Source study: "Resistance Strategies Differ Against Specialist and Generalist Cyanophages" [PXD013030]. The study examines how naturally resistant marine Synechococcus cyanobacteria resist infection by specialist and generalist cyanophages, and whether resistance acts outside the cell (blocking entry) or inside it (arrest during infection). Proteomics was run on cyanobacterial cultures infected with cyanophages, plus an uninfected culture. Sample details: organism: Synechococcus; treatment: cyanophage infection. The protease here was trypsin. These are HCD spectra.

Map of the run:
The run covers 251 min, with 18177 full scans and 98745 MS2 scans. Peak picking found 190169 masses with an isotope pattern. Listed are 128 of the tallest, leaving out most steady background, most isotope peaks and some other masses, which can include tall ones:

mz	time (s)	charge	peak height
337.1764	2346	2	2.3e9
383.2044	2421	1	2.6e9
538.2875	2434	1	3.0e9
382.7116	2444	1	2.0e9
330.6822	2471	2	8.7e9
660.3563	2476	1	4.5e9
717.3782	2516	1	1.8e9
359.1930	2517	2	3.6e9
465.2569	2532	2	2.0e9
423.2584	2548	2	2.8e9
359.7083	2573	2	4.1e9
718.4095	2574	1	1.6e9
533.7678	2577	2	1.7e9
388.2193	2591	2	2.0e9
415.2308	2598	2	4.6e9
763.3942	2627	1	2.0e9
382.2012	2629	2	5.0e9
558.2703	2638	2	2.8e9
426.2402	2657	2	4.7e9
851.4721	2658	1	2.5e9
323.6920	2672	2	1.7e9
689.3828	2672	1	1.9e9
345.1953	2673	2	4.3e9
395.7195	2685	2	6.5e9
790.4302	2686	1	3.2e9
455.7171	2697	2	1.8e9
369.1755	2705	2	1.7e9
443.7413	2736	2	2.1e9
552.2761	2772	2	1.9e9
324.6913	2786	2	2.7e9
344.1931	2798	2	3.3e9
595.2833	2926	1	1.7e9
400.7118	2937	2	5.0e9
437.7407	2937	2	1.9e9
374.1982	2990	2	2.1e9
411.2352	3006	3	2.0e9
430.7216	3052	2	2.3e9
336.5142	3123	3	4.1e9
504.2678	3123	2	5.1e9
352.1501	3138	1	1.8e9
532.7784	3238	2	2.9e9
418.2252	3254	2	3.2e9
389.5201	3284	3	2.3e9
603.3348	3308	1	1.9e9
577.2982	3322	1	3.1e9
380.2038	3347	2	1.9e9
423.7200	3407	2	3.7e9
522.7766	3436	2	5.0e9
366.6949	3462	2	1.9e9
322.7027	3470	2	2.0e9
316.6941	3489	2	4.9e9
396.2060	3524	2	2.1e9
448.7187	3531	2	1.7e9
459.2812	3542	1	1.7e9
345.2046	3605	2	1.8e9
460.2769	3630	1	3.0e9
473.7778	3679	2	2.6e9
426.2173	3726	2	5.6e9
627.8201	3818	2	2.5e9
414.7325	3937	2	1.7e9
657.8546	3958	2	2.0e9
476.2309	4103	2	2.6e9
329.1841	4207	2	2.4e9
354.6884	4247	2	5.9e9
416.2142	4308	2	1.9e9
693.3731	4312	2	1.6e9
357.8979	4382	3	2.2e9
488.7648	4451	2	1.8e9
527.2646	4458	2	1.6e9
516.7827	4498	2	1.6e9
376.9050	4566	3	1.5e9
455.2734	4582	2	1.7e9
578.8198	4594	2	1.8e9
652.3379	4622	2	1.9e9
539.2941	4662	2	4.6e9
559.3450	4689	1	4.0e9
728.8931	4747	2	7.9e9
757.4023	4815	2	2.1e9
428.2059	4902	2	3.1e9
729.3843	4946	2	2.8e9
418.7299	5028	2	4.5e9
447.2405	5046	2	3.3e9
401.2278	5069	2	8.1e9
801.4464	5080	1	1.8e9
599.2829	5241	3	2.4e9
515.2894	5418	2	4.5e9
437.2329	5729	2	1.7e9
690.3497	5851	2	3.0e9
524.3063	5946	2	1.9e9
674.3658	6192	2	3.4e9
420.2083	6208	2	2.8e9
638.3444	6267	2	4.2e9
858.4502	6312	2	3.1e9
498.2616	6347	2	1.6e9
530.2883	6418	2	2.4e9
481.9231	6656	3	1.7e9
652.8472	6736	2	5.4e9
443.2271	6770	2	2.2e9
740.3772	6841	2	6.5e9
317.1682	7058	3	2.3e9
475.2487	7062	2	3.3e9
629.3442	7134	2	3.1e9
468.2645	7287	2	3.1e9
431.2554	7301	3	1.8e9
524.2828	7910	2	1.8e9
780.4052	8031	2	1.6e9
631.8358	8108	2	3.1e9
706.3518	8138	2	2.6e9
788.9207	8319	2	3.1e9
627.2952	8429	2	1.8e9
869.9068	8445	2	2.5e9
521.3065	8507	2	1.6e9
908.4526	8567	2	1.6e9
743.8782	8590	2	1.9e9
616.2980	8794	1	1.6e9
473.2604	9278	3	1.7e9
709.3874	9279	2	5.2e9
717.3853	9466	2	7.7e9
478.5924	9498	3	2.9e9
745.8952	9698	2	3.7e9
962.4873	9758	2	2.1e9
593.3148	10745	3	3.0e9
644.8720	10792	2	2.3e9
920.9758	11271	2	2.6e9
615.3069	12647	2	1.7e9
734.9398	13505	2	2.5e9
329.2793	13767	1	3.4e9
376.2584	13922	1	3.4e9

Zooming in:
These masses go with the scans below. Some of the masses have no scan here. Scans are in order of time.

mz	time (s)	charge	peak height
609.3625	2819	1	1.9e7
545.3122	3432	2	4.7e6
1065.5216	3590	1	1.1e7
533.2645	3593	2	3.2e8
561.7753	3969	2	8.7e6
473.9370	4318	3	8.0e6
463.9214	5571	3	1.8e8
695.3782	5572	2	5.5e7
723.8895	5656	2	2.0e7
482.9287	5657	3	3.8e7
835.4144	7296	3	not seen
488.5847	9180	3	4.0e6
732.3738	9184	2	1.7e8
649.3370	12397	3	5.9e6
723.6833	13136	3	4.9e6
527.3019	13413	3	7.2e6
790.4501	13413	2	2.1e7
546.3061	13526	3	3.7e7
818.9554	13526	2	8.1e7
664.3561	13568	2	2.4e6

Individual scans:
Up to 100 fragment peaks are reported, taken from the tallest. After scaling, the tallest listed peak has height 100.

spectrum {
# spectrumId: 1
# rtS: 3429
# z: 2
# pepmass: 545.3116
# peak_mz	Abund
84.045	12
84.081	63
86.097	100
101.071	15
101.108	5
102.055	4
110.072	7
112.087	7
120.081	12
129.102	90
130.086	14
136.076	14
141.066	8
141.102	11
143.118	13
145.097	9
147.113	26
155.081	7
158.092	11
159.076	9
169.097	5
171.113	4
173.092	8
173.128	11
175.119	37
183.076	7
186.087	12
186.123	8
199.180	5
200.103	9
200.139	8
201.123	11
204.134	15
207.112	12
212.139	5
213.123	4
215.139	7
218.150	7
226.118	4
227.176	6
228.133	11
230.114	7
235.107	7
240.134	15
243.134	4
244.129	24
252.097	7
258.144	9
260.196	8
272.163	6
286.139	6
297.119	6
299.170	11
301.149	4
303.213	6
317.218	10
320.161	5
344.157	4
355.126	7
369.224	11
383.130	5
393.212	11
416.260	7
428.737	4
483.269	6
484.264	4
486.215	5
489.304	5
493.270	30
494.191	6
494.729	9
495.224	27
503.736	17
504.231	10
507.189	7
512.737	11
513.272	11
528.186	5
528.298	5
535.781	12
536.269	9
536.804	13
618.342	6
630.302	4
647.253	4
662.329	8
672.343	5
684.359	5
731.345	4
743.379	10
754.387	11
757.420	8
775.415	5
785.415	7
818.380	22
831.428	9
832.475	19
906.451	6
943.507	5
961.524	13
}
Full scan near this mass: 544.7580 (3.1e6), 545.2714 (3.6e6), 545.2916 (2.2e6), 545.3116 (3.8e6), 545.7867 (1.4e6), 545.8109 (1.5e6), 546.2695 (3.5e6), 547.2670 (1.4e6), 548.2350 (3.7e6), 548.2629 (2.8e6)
Assignments:
147.113: y(1) +K
260.196: y(2) +I
489.304: y(4) +TQ
618.342: y(5) +E
832.475: y(7) +TL
961.524: y(8) +E
258.144: b(2) +KE
943.507: b(8)
129.102: y(1)-H2O
130.086: y(1)-NH3
240.134: b(2)-H2O
684.359: b(6)-H2O
101.108: a(1)
84.045: imm(E-H2O)
84.081: imm(K-NH3)
86.097: imm(L/I)
101.071: imm(Q)
102.055: imm(E)
Proposed peptides:
1. KETLETQIK | near certain, 99%

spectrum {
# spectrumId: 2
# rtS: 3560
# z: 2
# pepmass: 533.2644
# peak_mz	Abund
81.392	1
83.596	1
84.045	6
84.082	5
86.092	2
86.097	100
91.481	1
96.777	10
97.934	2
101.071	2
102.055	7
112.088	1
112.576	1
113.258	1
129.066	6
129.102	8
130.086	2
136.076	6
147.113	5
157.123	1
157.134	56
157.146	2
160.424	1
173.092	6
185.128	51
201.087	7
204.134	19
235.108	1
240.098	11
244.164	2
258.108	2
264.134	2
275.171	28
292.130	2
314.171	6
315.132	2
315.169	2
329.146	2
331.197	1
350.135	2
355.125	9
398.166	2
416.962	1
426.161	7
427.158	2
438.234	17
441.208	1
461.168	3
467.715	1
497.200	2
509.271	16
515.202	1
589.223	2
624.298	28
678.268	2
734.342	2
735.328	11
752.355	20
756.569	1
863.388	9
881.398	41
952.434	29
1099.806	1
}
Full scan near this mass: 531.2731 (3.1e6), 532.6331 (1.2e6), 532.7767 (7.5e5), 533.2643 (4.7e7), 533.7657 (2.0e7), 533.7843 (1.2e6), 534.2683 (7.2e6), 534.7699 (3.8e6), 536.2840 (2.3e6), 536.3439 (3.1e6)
Assignments:
147.113: y(1) +K
204.134: y(2) +G
275.171: y(3) +A
438.234: y(4) +Y
509.271: y(5) +A
624.298: y(6) +D
752.355: y(7) +Q
881.398: y(8) +E
441.208: y(8)++
952.434: y(9) +A
185.128: b(2) +LA
314.171: b(3) +E
129.102: y(1)-H2O
130.086: y(1)-NH3
734.342: y(7)-H2O
735.328: y(7)-NH3
863.388: y(8)-H2O
467.715: y(9)-H2O++
157.134: a(2)
129.066: internal AG
173.092: internal AE-CO
201.087: internal AE
235.108: internal AY
240.098: internal EQ-H2O
258.108: internal EQ
292.130: internal YAG
315.132: internal QDA
329.146: internal AEQ
350.135: internal DAY
84.045: imm(E-H2O)
84.082: imm(K-NH3)
86.097: imm(L/I)
101.071: imm(Q)
102.055: imm(E)
136.076: imm(Y)
Proposed peptides:
1. LAEQDAYAGK | near certain, 99%

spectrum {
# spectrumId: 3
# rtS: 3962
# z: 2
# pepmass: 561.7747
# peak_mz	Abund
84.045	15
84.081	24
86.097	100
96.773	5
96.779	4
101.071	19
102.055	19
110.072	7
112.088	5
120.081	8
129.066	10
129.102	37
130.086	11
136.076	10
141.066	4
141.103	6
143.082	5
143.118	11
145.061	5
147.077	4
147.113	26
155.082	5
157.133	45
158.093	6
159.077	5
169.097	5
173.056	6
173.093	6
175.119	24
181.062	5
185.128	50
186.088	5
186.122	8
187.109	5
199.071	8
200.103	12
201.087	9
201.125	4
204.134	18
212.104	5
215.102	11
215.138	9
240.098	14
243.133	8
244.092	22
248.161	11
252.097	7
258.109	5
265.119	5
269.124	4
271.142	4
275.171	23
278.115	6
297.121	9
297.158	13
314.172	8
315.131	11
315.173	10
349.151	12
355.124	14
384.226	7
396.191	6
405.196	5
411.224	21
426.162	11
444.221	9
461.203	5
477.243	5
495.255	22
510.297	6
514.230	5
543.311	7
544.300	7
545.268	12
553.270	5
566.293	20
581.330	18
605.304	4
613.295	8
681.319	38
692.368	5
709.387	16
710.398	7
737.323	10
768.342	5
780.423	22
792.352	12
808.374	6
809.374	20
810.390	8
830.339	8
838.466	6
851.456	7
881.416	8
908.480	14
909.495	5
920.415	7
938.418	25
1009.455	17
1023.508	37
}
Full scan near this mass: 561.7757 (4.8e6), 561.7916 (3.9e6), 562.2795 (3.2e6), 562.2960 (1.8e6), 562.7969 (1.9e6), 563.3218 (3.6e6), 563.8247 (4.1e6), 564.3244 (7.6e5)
Assignments: -
Proposed peptides: not identified

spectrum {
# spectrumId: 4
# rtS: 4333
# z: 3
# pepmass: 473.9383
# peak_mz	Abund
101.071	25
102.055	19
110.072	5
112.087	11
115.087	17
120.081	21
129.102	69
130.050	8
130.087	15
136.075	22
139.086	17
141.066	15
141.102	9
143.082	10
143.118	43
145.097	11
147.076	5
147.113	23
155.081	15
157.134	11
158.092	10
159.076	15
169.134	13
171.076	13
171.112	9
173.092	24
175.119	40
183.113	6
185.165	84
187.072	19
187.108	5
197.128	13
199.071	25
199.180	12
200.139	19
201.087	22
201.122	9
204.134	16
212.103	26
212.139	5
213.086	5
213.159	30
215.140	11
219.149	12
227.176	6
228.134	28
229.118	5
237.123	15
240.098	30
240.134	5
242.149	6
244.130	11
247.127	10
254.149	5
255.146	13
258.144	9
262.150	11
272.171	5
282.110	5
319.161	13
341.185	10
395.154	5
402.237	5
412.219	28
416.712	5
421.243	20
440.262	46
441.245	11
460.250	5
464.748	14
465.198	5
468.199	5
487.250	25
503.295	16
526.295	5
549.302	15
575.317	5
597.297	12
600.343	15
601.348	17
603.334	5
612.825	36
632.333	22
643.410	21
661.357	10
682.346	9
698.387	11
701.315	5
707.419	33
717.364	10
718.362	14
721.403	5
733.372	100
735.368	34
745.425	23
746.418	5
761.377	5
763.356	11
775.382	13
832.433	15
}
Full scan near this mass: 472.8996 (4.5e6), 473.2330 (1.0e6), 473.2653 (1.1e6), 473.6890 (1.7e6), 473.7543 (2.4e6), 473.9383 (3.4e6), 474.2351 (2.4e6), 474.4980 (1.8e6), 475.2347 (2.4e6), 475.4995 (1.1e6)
Assignments:
147.113: y(1) +K
204.134: y(2) +G
319.161: y(3) +N(deam)
487.250: y(5) +PA
244.130: y(5)++
600.343: y(6) +I
721.403: b(6)
129.102: y(1)-H2O
130.087: y(1)-NH3
187.108: y(2)-NH3
102.055: imm(E)
110.072: imm(H)
Proposed peptides:
1. KHLNEVVIPAN(deam)GK | toss-up, 60%
2. another sequence or form | toss-up, 40%

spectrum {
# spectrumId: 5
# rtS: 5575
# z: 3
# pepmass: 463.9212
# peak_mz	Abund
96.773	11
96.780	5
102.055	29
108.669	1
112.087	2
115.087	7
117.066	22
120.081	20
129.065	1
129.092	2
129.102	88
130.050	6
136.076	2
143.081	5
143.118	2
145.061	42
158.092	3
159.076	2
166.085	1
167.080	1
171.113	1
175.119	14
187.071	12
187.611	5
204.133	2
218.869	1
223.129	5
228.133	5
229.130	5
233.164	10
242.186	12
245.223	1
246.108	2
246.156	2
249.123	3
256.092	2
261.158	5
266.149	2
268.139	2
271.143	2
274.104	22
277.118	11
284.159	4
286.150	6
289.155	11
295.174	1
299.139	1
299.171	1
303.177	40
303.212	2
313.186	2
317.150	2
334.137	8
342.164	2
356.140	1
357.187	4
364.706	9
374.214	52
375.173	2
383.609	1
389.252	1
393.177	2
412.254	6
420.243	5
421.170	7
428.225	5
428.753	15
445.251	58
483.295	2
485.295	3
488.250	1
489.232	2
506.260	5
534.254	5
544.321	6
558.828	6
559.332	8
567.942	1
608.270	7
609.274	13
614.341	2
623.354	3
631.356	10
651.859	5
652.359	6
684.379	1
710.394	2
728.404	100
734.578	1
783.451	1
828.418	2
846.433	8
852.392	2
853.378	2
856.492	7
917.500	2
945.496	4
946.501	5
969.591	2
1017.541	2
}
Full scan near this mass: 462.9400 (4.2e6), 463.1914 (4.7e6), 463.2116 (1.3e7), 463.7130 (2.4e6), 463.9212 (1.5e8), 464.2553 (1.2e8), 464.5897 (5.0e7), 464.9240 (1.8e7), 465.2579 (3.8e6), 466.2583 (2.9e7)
Assignments:
175.119: y(1) +R
246.156: y(2) +A
303.177: y(3) +G
374.214: y(4) +A
187.611: y(4)++
445.251: y(5) +A
223.129: y(5)++
544.321: y(6) +V
631.356: y(7) +S
728.404: y(8) +P
364.706: y(8)++
856.492: y(9) +K
428.753: y(9)++
969.591: y(10) +L
485.295: y(10)++
558.828: y(11)++ +F
623.354: y(12)++ +E
651.859: y(13)++ +G
145.061: b(2) +SG
274.104: b(3) +E
421.170: b(4) +F
534.254: b(5) +L
846.433: b(8) +KPS
945.496: b(9) +V
158.092: y(1)-NH3
229.130: y(2)-NH3
286.150: y(3)-NH3
357.187: y(4)-NH3
428.225: y(5)-NH3
710.394: y(8)-H2O
420.243: y(9)-NH3++
614.341: y(12)-H2O++
256.092: b(3)-H2O
828.418: b(8)-H2O
117.066: a(2)
246.108: a(3)
393.177: a(4)
506.260: a(5)
115.087: internal AA-CO
129.065: internal AG
143.081: internal AA
143.118: internal VA-CO
159.076: internal GE-CO
171.113: internal VA
187.071: internal GE
233.164: internal FL-CO
242.186: internal LK
249.123: internal EF-CO
261.158: internal FL
266.149: internal PSV-H2O
277.118: internal EF
284.159: internal PSV
295.174: internal KPS-H2O
299.171: internal VAAG
313.186: internal KPS
334.137: internal GEF
389.252: internal FLK
412.254: internal KPSV
102.055: imm(E)
112.087: imm(R-NH3)
120.081: imm(F)
559.332: y(11)++ M+1
652.359: y(13)++ M+1
Proposed peptides:
1. SGEFLKPSVAAGAR | near certain, 99%

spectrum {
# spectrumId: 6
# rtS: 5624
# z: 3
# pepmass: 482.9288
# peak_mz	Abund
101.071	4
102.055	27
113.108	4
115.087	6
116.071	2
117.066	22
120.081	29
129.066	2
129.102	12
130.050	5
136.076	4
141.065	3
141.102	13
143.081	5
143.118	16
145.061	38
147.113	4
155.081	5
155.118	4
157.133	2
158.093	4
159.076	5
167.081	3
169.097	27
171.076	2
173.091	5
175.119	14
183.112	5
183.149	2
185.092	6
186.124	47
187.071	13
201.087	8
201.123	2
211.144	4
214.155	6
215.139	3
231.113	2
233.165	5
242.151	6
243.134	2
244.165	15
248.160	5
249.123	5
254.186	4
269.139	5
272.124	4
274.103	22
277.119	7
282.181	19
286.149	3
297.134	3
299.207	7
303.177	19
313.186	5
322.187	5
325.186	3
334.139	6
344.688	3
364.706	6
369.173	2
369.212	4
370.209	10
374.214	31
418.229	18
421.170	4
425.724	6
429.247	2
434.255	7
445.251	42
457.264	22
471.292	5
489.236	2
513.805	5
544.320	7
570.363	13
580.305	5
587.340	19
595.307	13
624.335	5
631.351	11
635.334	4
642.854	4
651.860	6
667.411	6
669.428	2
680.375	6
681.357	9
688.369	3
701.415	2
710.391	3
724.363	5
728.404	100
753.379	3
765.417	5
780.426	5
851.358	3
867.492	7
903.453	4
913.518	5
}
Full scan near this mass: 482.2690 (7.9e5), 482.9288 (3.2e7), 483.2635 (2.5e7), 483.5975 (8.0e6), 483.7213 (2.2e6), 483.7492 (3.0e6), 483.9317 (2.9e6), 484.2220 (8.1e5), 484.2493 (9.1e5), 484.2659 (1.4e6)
Relative to scan 5, the neutral mass is about 57.02 Da heavier. Shared peaks include scan 5's y(1), y(3), y(4), y(5), y(6), y(7), y(8) and y(8)++. Moved by the same mass, divided by the ion's charge: scan 5's b(8) to 903.453, y(9) to 913.518, y(9)++ to 457.264, y(10)++ to 513.805, y(11)++ to 587.340.
Assignments:
175.119: y(1) +R
303.177: y(3) +GA
374.214: y(4) +A
445.251: y(5) +A
544.320: y(6) +V
631.351: y(7) +S
728.404: y(8) +P
364.706: y(8)++
913.518: y(9) +K(cam)
457.264: y(9)++
513.805: y(10)++ +L
587.340: y(11)++ +F
651.860: y(12)++ +E
680.375: y(13)++ +G
145.061: b(2) +SG
274.103: b(3) +E
421.170: b(4) +F
903.453: b(8)
158.093: y(1)-NH3
286.149: y(3)-NH3
710.391: y(8)-H2O
642.854: y(12)-H2O++
117.066: a(2)
101.071: internal AG-CO
115.087: internal AA-CO
129.066: internal AG
143.081: internal AA
159.076: internal GE-CO
167.081: internal PS-H2O
185.092: internal PS
187.071: internal GE
242.151: internal VAA
249.123: internal EF-CO
277.119: internal EF
299.207: internal LK(cam)
334.139: internal GEF
370.209: internal K(cam)PS
102.055: imm(E)
120.081: imm(F)
Proposed peptides:
1. SGEFLK(cam)PSVAAGAR | very likely, 90%

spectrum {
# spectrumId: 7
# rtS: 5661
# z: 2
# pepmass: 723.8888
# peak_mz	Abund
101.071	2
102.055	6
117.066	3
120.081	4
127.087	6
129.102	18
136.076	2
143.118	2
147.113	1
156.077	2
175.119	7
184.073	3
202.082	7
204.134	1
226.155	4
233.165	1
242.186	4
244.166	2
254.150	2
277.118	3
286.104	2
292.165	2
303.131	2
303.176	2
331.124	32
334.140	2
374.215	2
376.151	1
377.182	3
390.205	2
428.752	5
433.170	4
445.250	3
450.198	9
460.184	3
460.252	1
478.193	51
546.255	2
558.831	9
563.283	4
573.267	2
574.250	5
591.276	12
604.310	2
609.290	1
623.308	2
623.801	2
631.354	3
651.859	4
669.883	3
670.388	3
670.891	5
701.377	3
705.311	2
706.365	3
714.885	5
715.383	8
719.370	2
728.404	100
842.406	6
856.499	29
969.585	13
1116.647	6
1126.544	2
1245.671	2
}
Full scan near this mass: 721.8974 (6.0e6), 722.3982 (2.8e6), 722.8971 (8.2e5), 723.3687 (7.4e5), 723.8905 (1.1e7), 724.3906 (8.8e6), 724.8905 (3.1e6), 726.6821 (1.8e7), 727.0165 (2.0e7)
The same neutral mass as scan 6, in a different charge state. A modification may sit on another residue here, which would move the fragments between the two sites. Recurring here: scan 6's y(1), y(3), y(4), y(5), y(7) and y(8).
Assignments:
175.119: y(1) +R
303.176: y(3) +GA
374.215: y(4) +A
445.250: y(5) +A
631.354: y(7) +SV
728.404: y(8) +P
856.499: y(9) +K
428.752: y(9)++
969.585: y(10) +L
1116.647: y(11) +F
558.831: y(11)++
651.859: y(13)++ +GE
202.082: b(2) +(cam)-SG
331.124: b(3) +E
478.193: b(4) +F
591.276: b(5) +L
719.370: b(6) +K
184.073: b(2)-H2O
460.184: b(4)-H2O
573.267: b(5)-H2O
117.066: a(1)
303.131: a(3)
450.198: a(4)
563.283: a(5)
714.885: prec-H2O++
715.383: prec-NH3++
226.155: internal KP
242.186: internal LK
277.118: internal EF
334.140: internal GEF
390.205: internal EFL
102.055: imm(E)
120.081: imm(F)
Proposed peptides:
1. (cam)-SGEFLKPSVAAGAR | very likely, 85%
2. another sequence or form | long shot, 15%

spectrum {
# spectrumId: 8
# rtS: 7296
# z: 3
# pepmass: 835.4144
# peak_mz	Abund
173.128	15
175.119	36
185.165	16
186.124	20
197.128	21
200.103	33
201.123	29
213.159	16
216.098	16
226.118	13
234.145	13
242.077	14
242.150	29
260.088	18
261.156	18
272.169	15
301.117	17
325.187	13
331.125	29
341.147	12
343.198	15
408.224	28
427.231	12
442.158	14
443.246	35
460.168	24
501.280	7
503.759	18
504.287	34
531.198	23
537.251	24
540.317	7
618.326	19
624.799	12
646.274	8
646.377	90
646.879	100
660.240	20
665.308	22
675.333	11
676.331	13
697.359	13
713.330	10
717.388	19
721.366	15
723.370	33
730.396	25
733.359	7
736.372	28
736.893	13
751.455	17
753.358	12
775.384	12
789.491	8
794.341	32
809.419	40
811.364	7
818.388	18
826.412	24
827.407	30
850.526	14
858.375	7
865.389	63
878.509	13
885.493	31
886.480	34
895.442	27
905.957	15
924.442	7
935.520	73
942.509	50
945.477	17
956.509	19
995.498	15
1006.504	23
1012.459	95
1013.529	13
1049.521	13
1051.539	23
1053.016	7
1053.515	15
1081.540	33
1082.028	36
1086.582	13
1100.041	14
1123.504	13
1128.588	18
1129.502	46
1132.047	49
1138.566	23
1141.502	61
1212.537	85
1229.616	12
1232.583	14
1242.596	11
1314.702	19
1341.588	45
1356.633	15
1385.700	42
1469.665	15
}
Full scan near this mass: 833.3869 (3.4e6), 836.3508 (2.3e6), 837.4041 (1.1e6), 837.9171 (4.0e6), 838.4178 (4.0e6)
Assignments:
504.287: y(4)
618.326: y(5) +N
717.388: y(6) +V
885.493: y(8) +PA
443.246: y(8)++
942.509: y(9) +G
1013.529: y(10) +A
1229.616: y(12) +DT
809.419: y(15)++ +PYK
895.442: y(17)++ +GD
995.498: y(19)++ +TV
1053.016: y(20)++ +D
1081.540: y(21)++ +G
1132.047: y(22)++ +T
242.150: b(3) +AAV
343.198: b(4) +T
1049.521: b(22)++
878.509: y(9)-CH4SO
325.187: b(4)-H2O
697.359: b(8)-H2O
1129.502: b(12)-H2O
226.118: internal AGP
676.331: internal PYKDTA
1053.515: y(20)++ M+1
Proposed peptides:
1. AAVTGDTVGDPYKDTAGPAVNPM(ox)IK | near certain, 99%

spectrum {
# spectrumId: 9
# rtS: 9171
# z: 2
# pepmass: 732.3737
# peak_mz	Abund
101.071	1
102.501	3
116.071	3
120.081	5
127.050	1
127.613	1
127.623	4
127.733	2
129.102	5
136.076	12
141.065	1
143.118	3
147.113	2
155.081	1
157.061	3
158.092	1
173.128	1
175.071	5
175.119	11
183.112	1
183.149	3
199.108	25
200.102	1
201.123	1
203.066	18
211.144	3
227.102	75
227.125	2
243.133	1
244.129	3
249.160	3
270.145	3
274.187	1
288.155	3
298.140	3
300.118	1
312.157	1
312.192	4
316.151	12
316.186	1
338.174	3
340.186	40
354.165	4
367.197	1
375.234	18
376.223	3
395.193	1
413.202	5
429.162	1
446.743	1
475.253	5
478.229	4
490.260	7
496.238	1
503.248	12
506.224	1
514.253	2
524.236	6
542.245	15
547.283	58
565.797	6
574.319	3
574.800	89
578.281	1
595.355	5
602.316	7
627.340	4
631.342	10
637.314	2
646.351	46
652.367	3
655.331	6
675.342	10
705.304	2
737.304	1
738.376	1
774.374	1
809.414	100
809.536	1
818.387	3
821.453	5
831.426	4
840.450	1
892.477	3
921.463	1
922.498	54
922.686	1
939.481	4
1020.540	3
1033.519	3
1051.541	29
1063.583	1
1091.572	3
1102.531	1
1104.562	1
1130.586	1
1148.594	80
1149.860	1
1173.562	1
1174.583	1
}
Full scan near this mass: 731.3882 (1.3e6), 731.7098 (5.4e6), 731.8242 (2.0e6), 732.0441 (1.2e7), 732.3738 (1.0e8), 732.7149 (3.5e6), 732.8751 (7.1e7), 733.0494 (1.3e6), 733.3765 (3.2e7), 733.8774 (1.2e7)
Assignments:
175.119: y(1) +R
274.187: y(2) +V
375.234: y(3) +T
490.260: y(4) +D
547.283: y(5) +G
646.351: y(6) +V
809.414: y(7) +Y
922.498: y(8) +I
1051.541: y(9) +E
1148.594: y(10) +P
574.800: y(10)++
631.342: y(11)++ +L
203.066: b(2) +SD
316.151: b(3) +L
413.202: b(4) +P
542.245: b(5) +E
655.331: b(6) +I
818.387: b(7) +Y
158.092: y(1)-NH3
1130.586: y(10)-H2O
565.797: y(10)-H2O++
298.140: b(3)-H2O
395.193: b(4)-H2O
524.236: b(5)-H2O
637.314: b(6)-H2O
175.071: a(2)
288.155: a(3)
514.253: a(5)
173.128: internal TV-CO
183.112: internal TV-H2O
183.149: internal LP-CO
199.108: internal PE-CO
201.123: internal TV
211.144: internal LP
227.102: internal PE
243.133: internal EI
340.186: internal LPE
376.223: internal IYV
503.248: internal PEIY
602.316: internal PEIYV
136.076: imm(Y)
Proposed peptides:
1. SDLPEIYVGDTVR | near certain, 99%

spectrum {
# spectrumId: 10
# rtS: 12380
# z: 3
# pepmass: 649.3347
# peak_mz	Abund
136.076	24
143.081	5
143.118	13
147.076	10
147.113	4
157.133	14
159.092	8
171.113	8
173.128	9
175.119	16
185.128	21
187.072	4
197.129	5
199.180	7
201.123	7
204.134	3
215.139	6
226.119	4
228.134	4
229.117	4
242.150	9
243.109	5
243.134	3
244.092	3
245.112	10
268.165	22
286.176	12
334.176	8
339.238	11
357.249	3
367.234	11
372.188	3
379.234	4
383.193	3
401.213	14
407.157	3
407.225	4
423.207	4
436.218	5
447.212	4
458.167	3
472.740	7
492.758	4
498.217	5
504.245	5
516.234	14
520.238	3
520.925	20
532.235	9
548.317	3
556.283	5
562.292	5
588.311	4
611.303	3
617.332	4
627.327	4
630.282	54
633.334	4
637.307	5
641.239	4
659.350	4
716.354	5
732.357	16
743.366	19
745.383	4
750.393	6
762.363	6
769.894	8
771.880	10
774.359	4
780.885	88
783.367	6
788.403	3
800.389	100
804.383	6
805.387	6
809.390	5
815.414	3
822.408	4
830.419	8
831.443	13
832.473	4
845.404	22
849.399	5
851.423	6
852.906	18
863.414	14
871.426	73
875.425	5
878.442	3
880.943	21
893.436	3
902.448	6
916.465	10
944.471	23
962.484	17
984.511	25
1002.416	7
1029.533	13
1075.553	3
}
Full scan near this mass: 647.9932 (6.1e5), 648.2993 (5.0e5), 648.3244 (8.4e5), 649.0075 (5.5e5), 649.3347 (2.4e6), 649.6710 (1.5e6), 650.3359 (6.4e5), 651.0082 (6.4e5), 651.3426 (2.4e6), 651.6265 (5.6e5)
Assignments:
245.112: y(2) +PE
401.213: y(3) +R
516.234: y(4) +D
630.282: y(5) +N
743.366: y(6) +L
372.188: y(6)++
800.389: y(7) +G
871.426: y(8) +A
436.218: y(8)++
984.511: y(9) +I
492.758: y(9)++
171.113: b(2) +LG
334.176: b(3) +Y
562.292: b(5) +ID
762.363: b(7) +AE
863.414: b(8) +T
962.484: b(9) +V
1075.553: b(10) +I
783.367: y(7)-NH3
845.404: b(8)-H2O
944.471: b(9)-H2O
143.118: a(2)
157.133: internal IA-CO
173.128: internal TV-CO
185.128: internal IA
187.072: internal DA
201.123: internal TV
228.134: internal LN
229.117: internal ID
242.150: internal IAG
136.076: imm(Y)
Proposed peptides:
1. LGYIDAETVIAGLNDRPE | near certain, 99%

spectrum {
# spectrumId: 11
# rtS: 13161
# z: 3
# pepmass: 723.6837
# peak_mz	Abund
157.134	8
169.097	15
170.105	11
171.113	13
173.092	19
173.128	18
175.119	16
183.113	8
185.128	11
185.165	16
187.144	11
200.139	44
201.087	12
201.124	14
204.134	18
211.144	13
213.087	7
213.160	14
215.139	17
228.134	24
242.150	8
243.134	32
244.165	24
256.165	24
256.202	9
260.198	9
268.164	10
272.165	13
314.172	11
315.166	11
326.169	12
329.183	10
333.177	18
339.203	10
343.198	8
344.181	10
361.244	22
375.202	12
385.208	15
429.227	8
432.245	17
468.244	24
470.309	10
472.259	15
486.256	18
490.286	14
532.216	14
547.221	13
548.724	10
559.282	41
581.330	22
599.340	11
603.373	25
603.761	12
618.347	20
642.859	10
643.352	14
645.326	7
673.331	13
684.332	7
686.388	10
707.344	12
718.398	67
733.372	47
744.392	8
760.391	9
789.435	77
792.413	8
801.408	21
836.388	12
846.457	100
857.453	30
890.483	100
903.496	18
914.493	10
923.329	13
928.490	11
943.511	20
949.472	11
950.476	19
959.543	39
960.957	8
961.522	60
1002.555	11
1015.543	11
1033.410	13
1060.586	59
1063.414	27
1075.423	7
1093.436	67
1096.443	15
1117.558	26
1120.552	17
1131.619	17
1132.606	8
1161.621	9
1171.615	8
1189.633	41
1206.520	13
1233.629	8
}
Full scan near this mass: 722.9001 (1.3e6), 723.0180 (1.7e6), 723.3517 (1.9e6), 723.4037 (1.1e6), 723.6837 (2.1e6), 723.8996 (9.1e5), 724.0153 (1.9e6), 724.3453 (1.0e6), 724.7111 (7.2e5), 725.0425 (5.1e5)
Assignments: -
Proposed peptides: unidentified

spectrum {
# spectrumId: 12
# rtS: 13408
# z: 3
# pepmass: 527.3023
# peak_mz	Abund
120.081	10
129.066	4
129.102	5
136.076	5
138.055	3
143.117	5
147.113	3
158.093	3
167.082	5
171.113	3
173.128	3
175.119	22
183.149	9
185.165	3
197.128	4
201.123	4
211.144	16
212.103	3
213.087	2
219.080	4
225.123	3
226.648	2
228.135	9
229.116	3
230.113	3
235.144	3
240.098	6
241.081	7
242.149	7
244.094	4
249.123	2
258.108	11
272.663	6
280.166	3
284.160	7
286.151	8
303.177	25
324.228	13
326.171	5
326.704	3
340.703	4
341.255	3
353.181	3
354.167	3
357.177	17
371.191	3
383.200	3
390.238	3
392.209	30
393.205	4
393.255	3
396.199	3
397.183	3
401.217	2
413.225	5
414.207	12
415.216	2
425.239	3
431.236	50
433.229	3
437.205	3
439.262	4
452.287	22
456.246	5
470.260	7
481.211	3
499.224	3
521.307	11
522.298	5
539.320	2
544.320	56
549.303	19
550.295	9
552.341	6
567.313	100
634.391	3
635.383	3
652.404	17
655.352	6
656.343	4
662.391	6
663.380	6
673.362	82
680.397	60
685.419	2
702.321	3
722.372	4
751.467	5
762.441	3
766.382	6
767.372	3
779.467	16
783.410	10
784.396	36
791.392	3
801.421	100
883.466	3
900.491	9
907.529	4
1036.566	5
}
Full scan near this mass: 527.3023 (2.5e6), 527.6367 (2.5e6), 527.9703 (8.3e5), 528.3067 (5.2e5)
Assignments:
175.119: y(1) +R
303.177: y(2) +Q
431.236: y(3) +Q
544.320: y(4) +L
272.663: y(4)++
673.362: y(5) +E
801.421: y(6) +Q
401.217: y(6)++
900.491: y(7) +V
211.144: b(2) +PL
324.228: b(3) +L
452.287: b(4) +Q
567.313: b(5) +D
680.397: b(6) +L
779.467: b(7) +V
907.529: b(8) +Q
1036.566: b(9) +E
158.093: y(1)-NH3
286.151: y(2)-NH3
413.225: y(3)-H2O
414.207: y(3)-NH3
655.352: y(5)-H2O
783.410: y(6)-H2O
784.396: y(6)-NH3
392.209: y(6)-H2O++
883.466: y(7)-NH3
549.303: b(5)-H2O
662.391: b(6)-H2O
762.441: b(7)-NH3
183.149: a(2)
539.320: a(5)
652.404: a(6)
751.467: a(7)
201.123: internal DL-CO
228.135: internal VQ
229.116: internal DL
230.113: internal QE-CO
240.098: internal QE-H2O
242.149: internal LQ
244.094: internal QD
258.108: internal QE
353.181: internal QEL-H2O
357.177: internal LQD
371.191: internal QEL
456.246: internal QDLV
470.260: internal LLQD
Proposed peptides:
1. PLLQDLVQELQQR | very likely, 90%

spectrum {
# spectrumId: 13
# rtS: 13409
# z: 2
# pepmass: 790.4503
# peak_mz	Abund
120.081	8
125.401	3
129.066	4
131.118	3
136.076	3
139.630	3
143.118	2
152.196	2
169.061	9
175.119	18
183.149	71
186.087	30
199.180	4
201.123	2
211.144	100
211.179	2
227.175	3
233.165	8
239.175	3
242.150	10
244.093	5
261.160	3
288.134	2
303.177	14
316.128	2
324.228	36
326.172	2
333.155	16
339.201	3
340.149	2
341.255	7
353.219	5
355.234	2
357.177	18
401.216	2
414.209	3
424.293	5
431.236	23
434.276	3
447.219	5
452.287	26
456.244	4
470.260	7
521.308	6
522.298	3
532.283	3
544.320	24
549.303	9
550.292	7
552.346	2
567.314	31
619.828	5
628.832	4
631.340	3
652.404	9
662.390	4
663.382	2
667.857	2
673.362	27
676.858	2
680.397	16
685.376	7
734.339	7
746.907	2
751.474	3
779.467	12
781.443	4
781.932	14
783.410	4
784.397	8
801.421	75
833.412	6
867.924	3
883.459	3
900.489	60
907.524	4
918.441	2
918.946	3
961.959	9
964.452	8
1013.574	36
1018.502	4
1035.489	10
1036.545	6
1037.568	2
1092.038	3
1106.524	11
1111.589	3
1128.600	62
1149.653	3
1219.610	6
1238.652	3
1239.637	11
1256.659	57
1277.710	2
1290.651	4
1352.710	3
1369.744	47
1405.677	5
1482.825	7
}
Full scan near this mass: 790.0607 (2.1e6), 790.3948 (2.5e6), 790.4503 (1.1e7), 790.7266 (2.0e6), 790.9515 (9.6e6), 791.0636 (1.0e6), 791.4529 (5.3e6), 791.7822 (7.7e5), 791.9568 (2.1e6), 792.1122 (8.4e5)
The same neutral mass as scan 12, in a different charge state and at about the same time. The peaks in common include scan 12's y(1), y(2), y(3), y(4), y(5), y(6), y(6)++ and y(7).
Assignments:
175.119: y(1) +R
303.177: y(2) +Q
431.236: y(3) +Q
544.320: y(4) +L
673.362: y(5) +E
801.421: y(6) +Q
401.216: y(6)++
900.489: y(7) +V
1013.574: y(8) +L
1128.600: y(9) +D
1256.659: y(10) +Q
628.832: y(10)++
1369.744: y(11) +L
685.376: y(11)++
1482.825: y(12) +L
211.144: b(2) +PL
324.228: b(3) +L
452.287: b(4) +Q
567.314: b(5) +D
680.397: b(6) +L
779.467: b(7) +V
907.524: b(8) +Q
1149.653: b(10) +EL
1277.710: b(11) +Q
414.209: y(3)-NH3
783.410: y(6)-H2O
784.397: y(6)-NH3
883.459: y(7)-NH3
1238.652: y(10)-H2O
1239.637: y(10)-NH3
619.828: y(10)-H2O++
1352.710: y(11)-NH3
676.858: y(11)-NH3++
434.276: b(4)-H2O
549.303: b(5)-H2O
550.292: b(5)-NH3
662.390: b(6)-H2O
183.149: a(2)
424.293: a(4)
652.404: a(6)
751.474: a(7)
781.443: prec-H2O++
781.932: prec-NH3++
199.180: internal LL-CO
227.175: internal LL
242.150: internal LQ
244.093: internal QD
355.234: internal LLQ
357.177: internal LQD
456.244: internal QDLV
470.260: internal LLQD
Proposed peptides:
1. PLLQDLVQELQQR | very likely, 90%

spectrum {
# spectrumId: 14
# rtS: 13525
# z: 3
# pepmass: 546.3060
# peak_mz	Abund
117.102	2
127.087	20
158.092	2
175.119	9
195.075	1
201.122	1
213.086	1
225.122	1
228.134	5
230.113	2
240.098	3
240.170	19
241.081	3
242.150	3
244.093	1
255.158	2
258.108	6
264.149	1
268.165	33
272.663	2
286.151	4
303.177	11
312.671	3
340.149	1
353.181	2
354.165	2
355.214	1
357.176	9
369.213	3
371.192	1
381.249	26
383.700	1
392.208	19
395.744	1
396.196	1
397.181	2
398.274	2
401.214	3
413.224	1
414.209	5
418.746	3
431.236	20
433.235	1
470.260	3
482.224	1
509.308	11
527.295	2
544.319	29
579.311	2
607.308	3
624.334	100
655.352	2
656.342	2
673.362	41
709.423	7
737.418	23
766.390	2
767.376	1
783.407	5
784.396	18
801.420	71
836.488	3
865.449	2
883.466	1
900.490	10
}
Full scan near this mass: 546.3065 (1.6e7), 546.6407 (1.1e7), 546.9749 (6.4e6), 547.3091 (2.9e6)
Compared with scan 13, this peptide measures about 57.01 Da heavier. Shared peaks include scan 13's y(1), y(2), y(3), y(4), y(5), y(6), y(6)++ and y(7). Moved by the same mass: scan 13's b(4) to 509.308, b(5) to 624.334, b(6) to 737.418, b(7) to 836.488.
Assignments:
175.119: y(1) +R
303.177: y(2) +Q
431.236: y(3) +Q
544.319: y(4) +L
272.663: y(4)++
673.362: y(5) +E
801.420: y(6) +Q
401.214: y(6)++
900.490: y(7) +V
268.165: b(2) +(cam)-PL
381.249: b(3) +L
509.308: b(4) +Q
624.334: b(5) +D
737.418: b(6) +L
836.488: b(7) +V
158.092: y(1)-NH3
286.151: y(2)-NH3
413.224: y(3)-H2O
414.209: y(3)-NH3
527.295: y(4)-NH3
264.149: y(4)-NH3++
655.352: y(5)-H2O
656.342: y(5)-NH3
783.407: y(6)-H2O
784.396: y(6)-NH3
392.208: y(6)-H2O++
883.466: y(7)-NH3
607.308: b(5)-NH3
127.087: a(1)
240.170: a(2)
709.423: a(6)
228.134: internal VQ
230.113: internal QE-CO
240.098: internal QE-H2O
242.150: internal LQ
244.093: internal QD
258.108: internal QE
353.181: internal QEL-H2O
357.176: internal LQD
371.192: internal QEL
470.260: internal LLQD
Proposed peptides:
1. (cam)-PLLQDLVQELQQR | likely, 70%
2. another sequence or form | long shot, 30%

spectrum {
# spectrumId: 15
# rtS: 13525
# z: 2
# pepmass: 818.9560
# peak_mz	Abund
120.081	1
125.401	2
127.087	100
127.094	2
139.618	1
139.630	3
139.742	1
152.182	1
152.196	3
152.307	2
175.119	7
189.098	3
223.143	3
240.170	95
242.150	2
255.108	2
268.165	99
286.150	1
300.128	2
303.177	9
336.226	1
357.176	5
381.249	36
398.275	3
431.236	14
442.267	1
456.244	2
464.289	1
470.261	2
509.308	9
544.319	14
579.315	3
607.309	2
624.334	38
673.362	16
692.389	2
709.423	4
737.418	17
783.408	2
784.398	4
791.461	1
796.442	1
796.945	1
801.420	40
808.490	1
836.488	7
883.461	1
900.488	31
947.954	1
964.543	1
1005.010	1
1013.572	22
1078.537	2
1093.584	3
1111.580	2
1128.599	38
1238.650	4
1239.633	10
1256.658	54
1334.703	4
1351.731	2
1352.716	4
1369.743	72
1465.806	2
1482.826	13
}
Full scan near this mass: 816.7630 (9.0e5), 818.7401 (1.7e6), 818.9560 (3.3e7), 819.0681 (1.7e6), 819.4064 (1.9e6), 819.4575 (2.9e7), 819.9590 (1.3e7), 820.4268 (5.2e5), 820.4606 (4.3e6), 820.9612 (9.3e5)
Relative to scan 13, the neutral mass is about 57.01 Da heavier. Shared peaks include scan 13's y(5), y(6), y(7), y(8), y(9), y(10), y(11) and y(12). Moved by the same mass: that scan's b(3) to 381.249, b(4) to 509.308, b(5) to 624.334, b(6) to 737.418, b(7) to 836.488.
Assignments:
175.119: y(1) +R
303.177: y(2) +Q
431.236: y(3) +Q
544.319: y(4) +L
673.362: y(5) +E
801.420: y(6) +Q
900.488: y(7) +V
1013.572: y(8) +L
1128.599: y(9) +D
1256.658: y(10) +Q
1369.743: y(11) +L
1482.826: y(12) +L
268.165: b(2) +(cam)-PL
381.249: b(3) +L
509.308: b(4) +Q
624.334: b(5) +D
737.418: b(6) +L
836.488: b(7) +V
964.543: b(8) +Q
1093.584: b(9) +E
286.150: y(2)-NH3
783.408: y(6)-H2O
784.398: y(6)-NH3
883.461: y(7)-NH3
1111.580: y(9)-NH3
1238.650: y(10)-H2O
1239.633: y(10)-NH3
1351.731: y(11)-H2O
1352.716: y(11)-NH3
1465.806: y(12)-NH3
607.309: b(5)-NH3
127.087: a(1)
240.170: a(2)
709.423: a(6)
808.490: a(7)
242.150: internal LQ
357.176: internal LQD
456.244: internal QDLV
470.261: internal LLQD
Proposed peptides:
1. (cam)-PLLQDLVQELQQR | very likely, 85%
2. another sequence or form | long shot, 15%

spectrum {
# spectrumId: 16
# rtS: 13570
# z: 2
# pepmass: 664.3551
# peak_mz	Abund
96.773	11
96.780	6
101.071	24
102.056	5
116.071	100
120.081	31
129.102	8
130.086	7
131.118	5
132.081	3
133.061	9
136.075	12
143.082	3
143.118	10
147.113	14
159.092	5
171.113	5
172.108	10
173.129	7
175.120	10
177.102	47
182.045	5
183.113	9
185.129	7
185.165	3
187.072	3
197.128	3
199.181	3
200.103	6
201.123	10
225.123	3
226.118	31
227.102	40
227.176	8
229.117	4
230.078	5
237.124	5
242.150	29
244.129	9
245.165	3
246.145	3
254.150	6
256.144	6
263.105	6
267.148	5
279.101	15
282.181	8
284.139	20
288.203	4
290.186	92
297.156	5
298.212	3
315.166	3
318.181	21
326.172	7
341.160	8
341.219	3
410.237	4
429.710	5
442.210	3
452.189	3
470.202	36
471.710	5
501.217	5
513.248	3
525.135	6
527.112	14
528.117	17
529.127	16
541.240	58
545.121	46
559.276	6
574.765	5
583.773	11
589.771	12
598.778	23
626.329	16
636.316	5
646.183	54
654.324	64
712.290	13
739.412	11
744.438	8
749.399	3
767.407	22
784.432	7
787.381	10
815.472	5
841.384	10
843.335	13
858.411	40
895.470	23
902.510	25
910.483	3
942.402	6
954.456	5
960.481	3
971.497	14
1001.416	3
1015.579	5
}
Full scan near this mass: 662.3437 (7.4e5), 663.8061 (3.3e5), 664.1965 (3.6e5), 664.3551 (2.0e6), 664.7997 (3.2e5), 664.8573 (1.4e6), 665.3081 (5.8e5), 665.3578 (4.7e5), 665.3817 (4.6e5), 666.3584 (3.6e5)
Assignments:
116.071: y(1) +P
244.129: y(2) +Q
318.181: b(2) +(cam)-FL
787.381: b(6)
858.411: b(7) +A
971.497: b(8) +L
226.118: y(2)-H2O
227.102: y(2)-NH3
895.470: y(8)-H2O
177.102: a(1)
290.186: a(2)
298.212: internal ALL
341.160: internal PWG
470.202: internal PWGE
541.240: internal PWGEA
654.324: internal PWGEAL
101.071: imm(Q)
102.056: imm(E)
120.081: imm(F)
159.092: imm(W)
Proposed peptides:
1. (cam)-FLPWGEALLQP | likely, 70%
2. another sequence or form | long shot, 30%

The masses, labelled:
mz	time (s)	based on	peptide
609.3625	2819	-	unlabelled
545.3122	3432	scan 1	KETLETQIK
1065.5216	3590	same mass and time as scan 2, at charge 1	LAEQDAYAGK
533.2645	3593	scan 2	LAEQDAYAGK
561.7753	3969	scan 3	unlabelled
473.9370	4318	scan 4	KHLNEVVIPAN(deam)GK (uncertain)
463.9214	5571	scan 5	SGEFLKPSVAAGAR
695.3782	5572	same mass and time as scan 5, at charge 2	SGEFLKPSVAAGAR
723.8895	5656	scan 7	(cam)-SGEFLKPSVAAGAR
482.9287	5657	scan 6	SGEFLK(cam)PSVAAGAR
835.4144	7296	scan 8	AAVTGDTVGDPYKDTAGPAVNPM(ox)IK
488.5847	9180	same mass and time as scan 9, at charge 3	SDLPEIYVGDTVR
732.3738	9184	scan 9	SDLPEIYVGDTVR
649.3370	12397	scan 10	LGYIDAETVIAGLNDRPE
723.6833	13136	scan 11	unlabelled
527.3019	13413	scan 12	PLLQDLVQELQQR
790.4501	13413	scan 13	PLLQDLVQELQQR
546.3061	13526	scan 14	(cam)-PLLQDLVQELQQR (uncertain)
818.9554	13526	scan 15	(cam)-PLLQDLVQELQQR
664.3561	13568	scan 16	(cam)-FLPWGEALLQP (uncertain)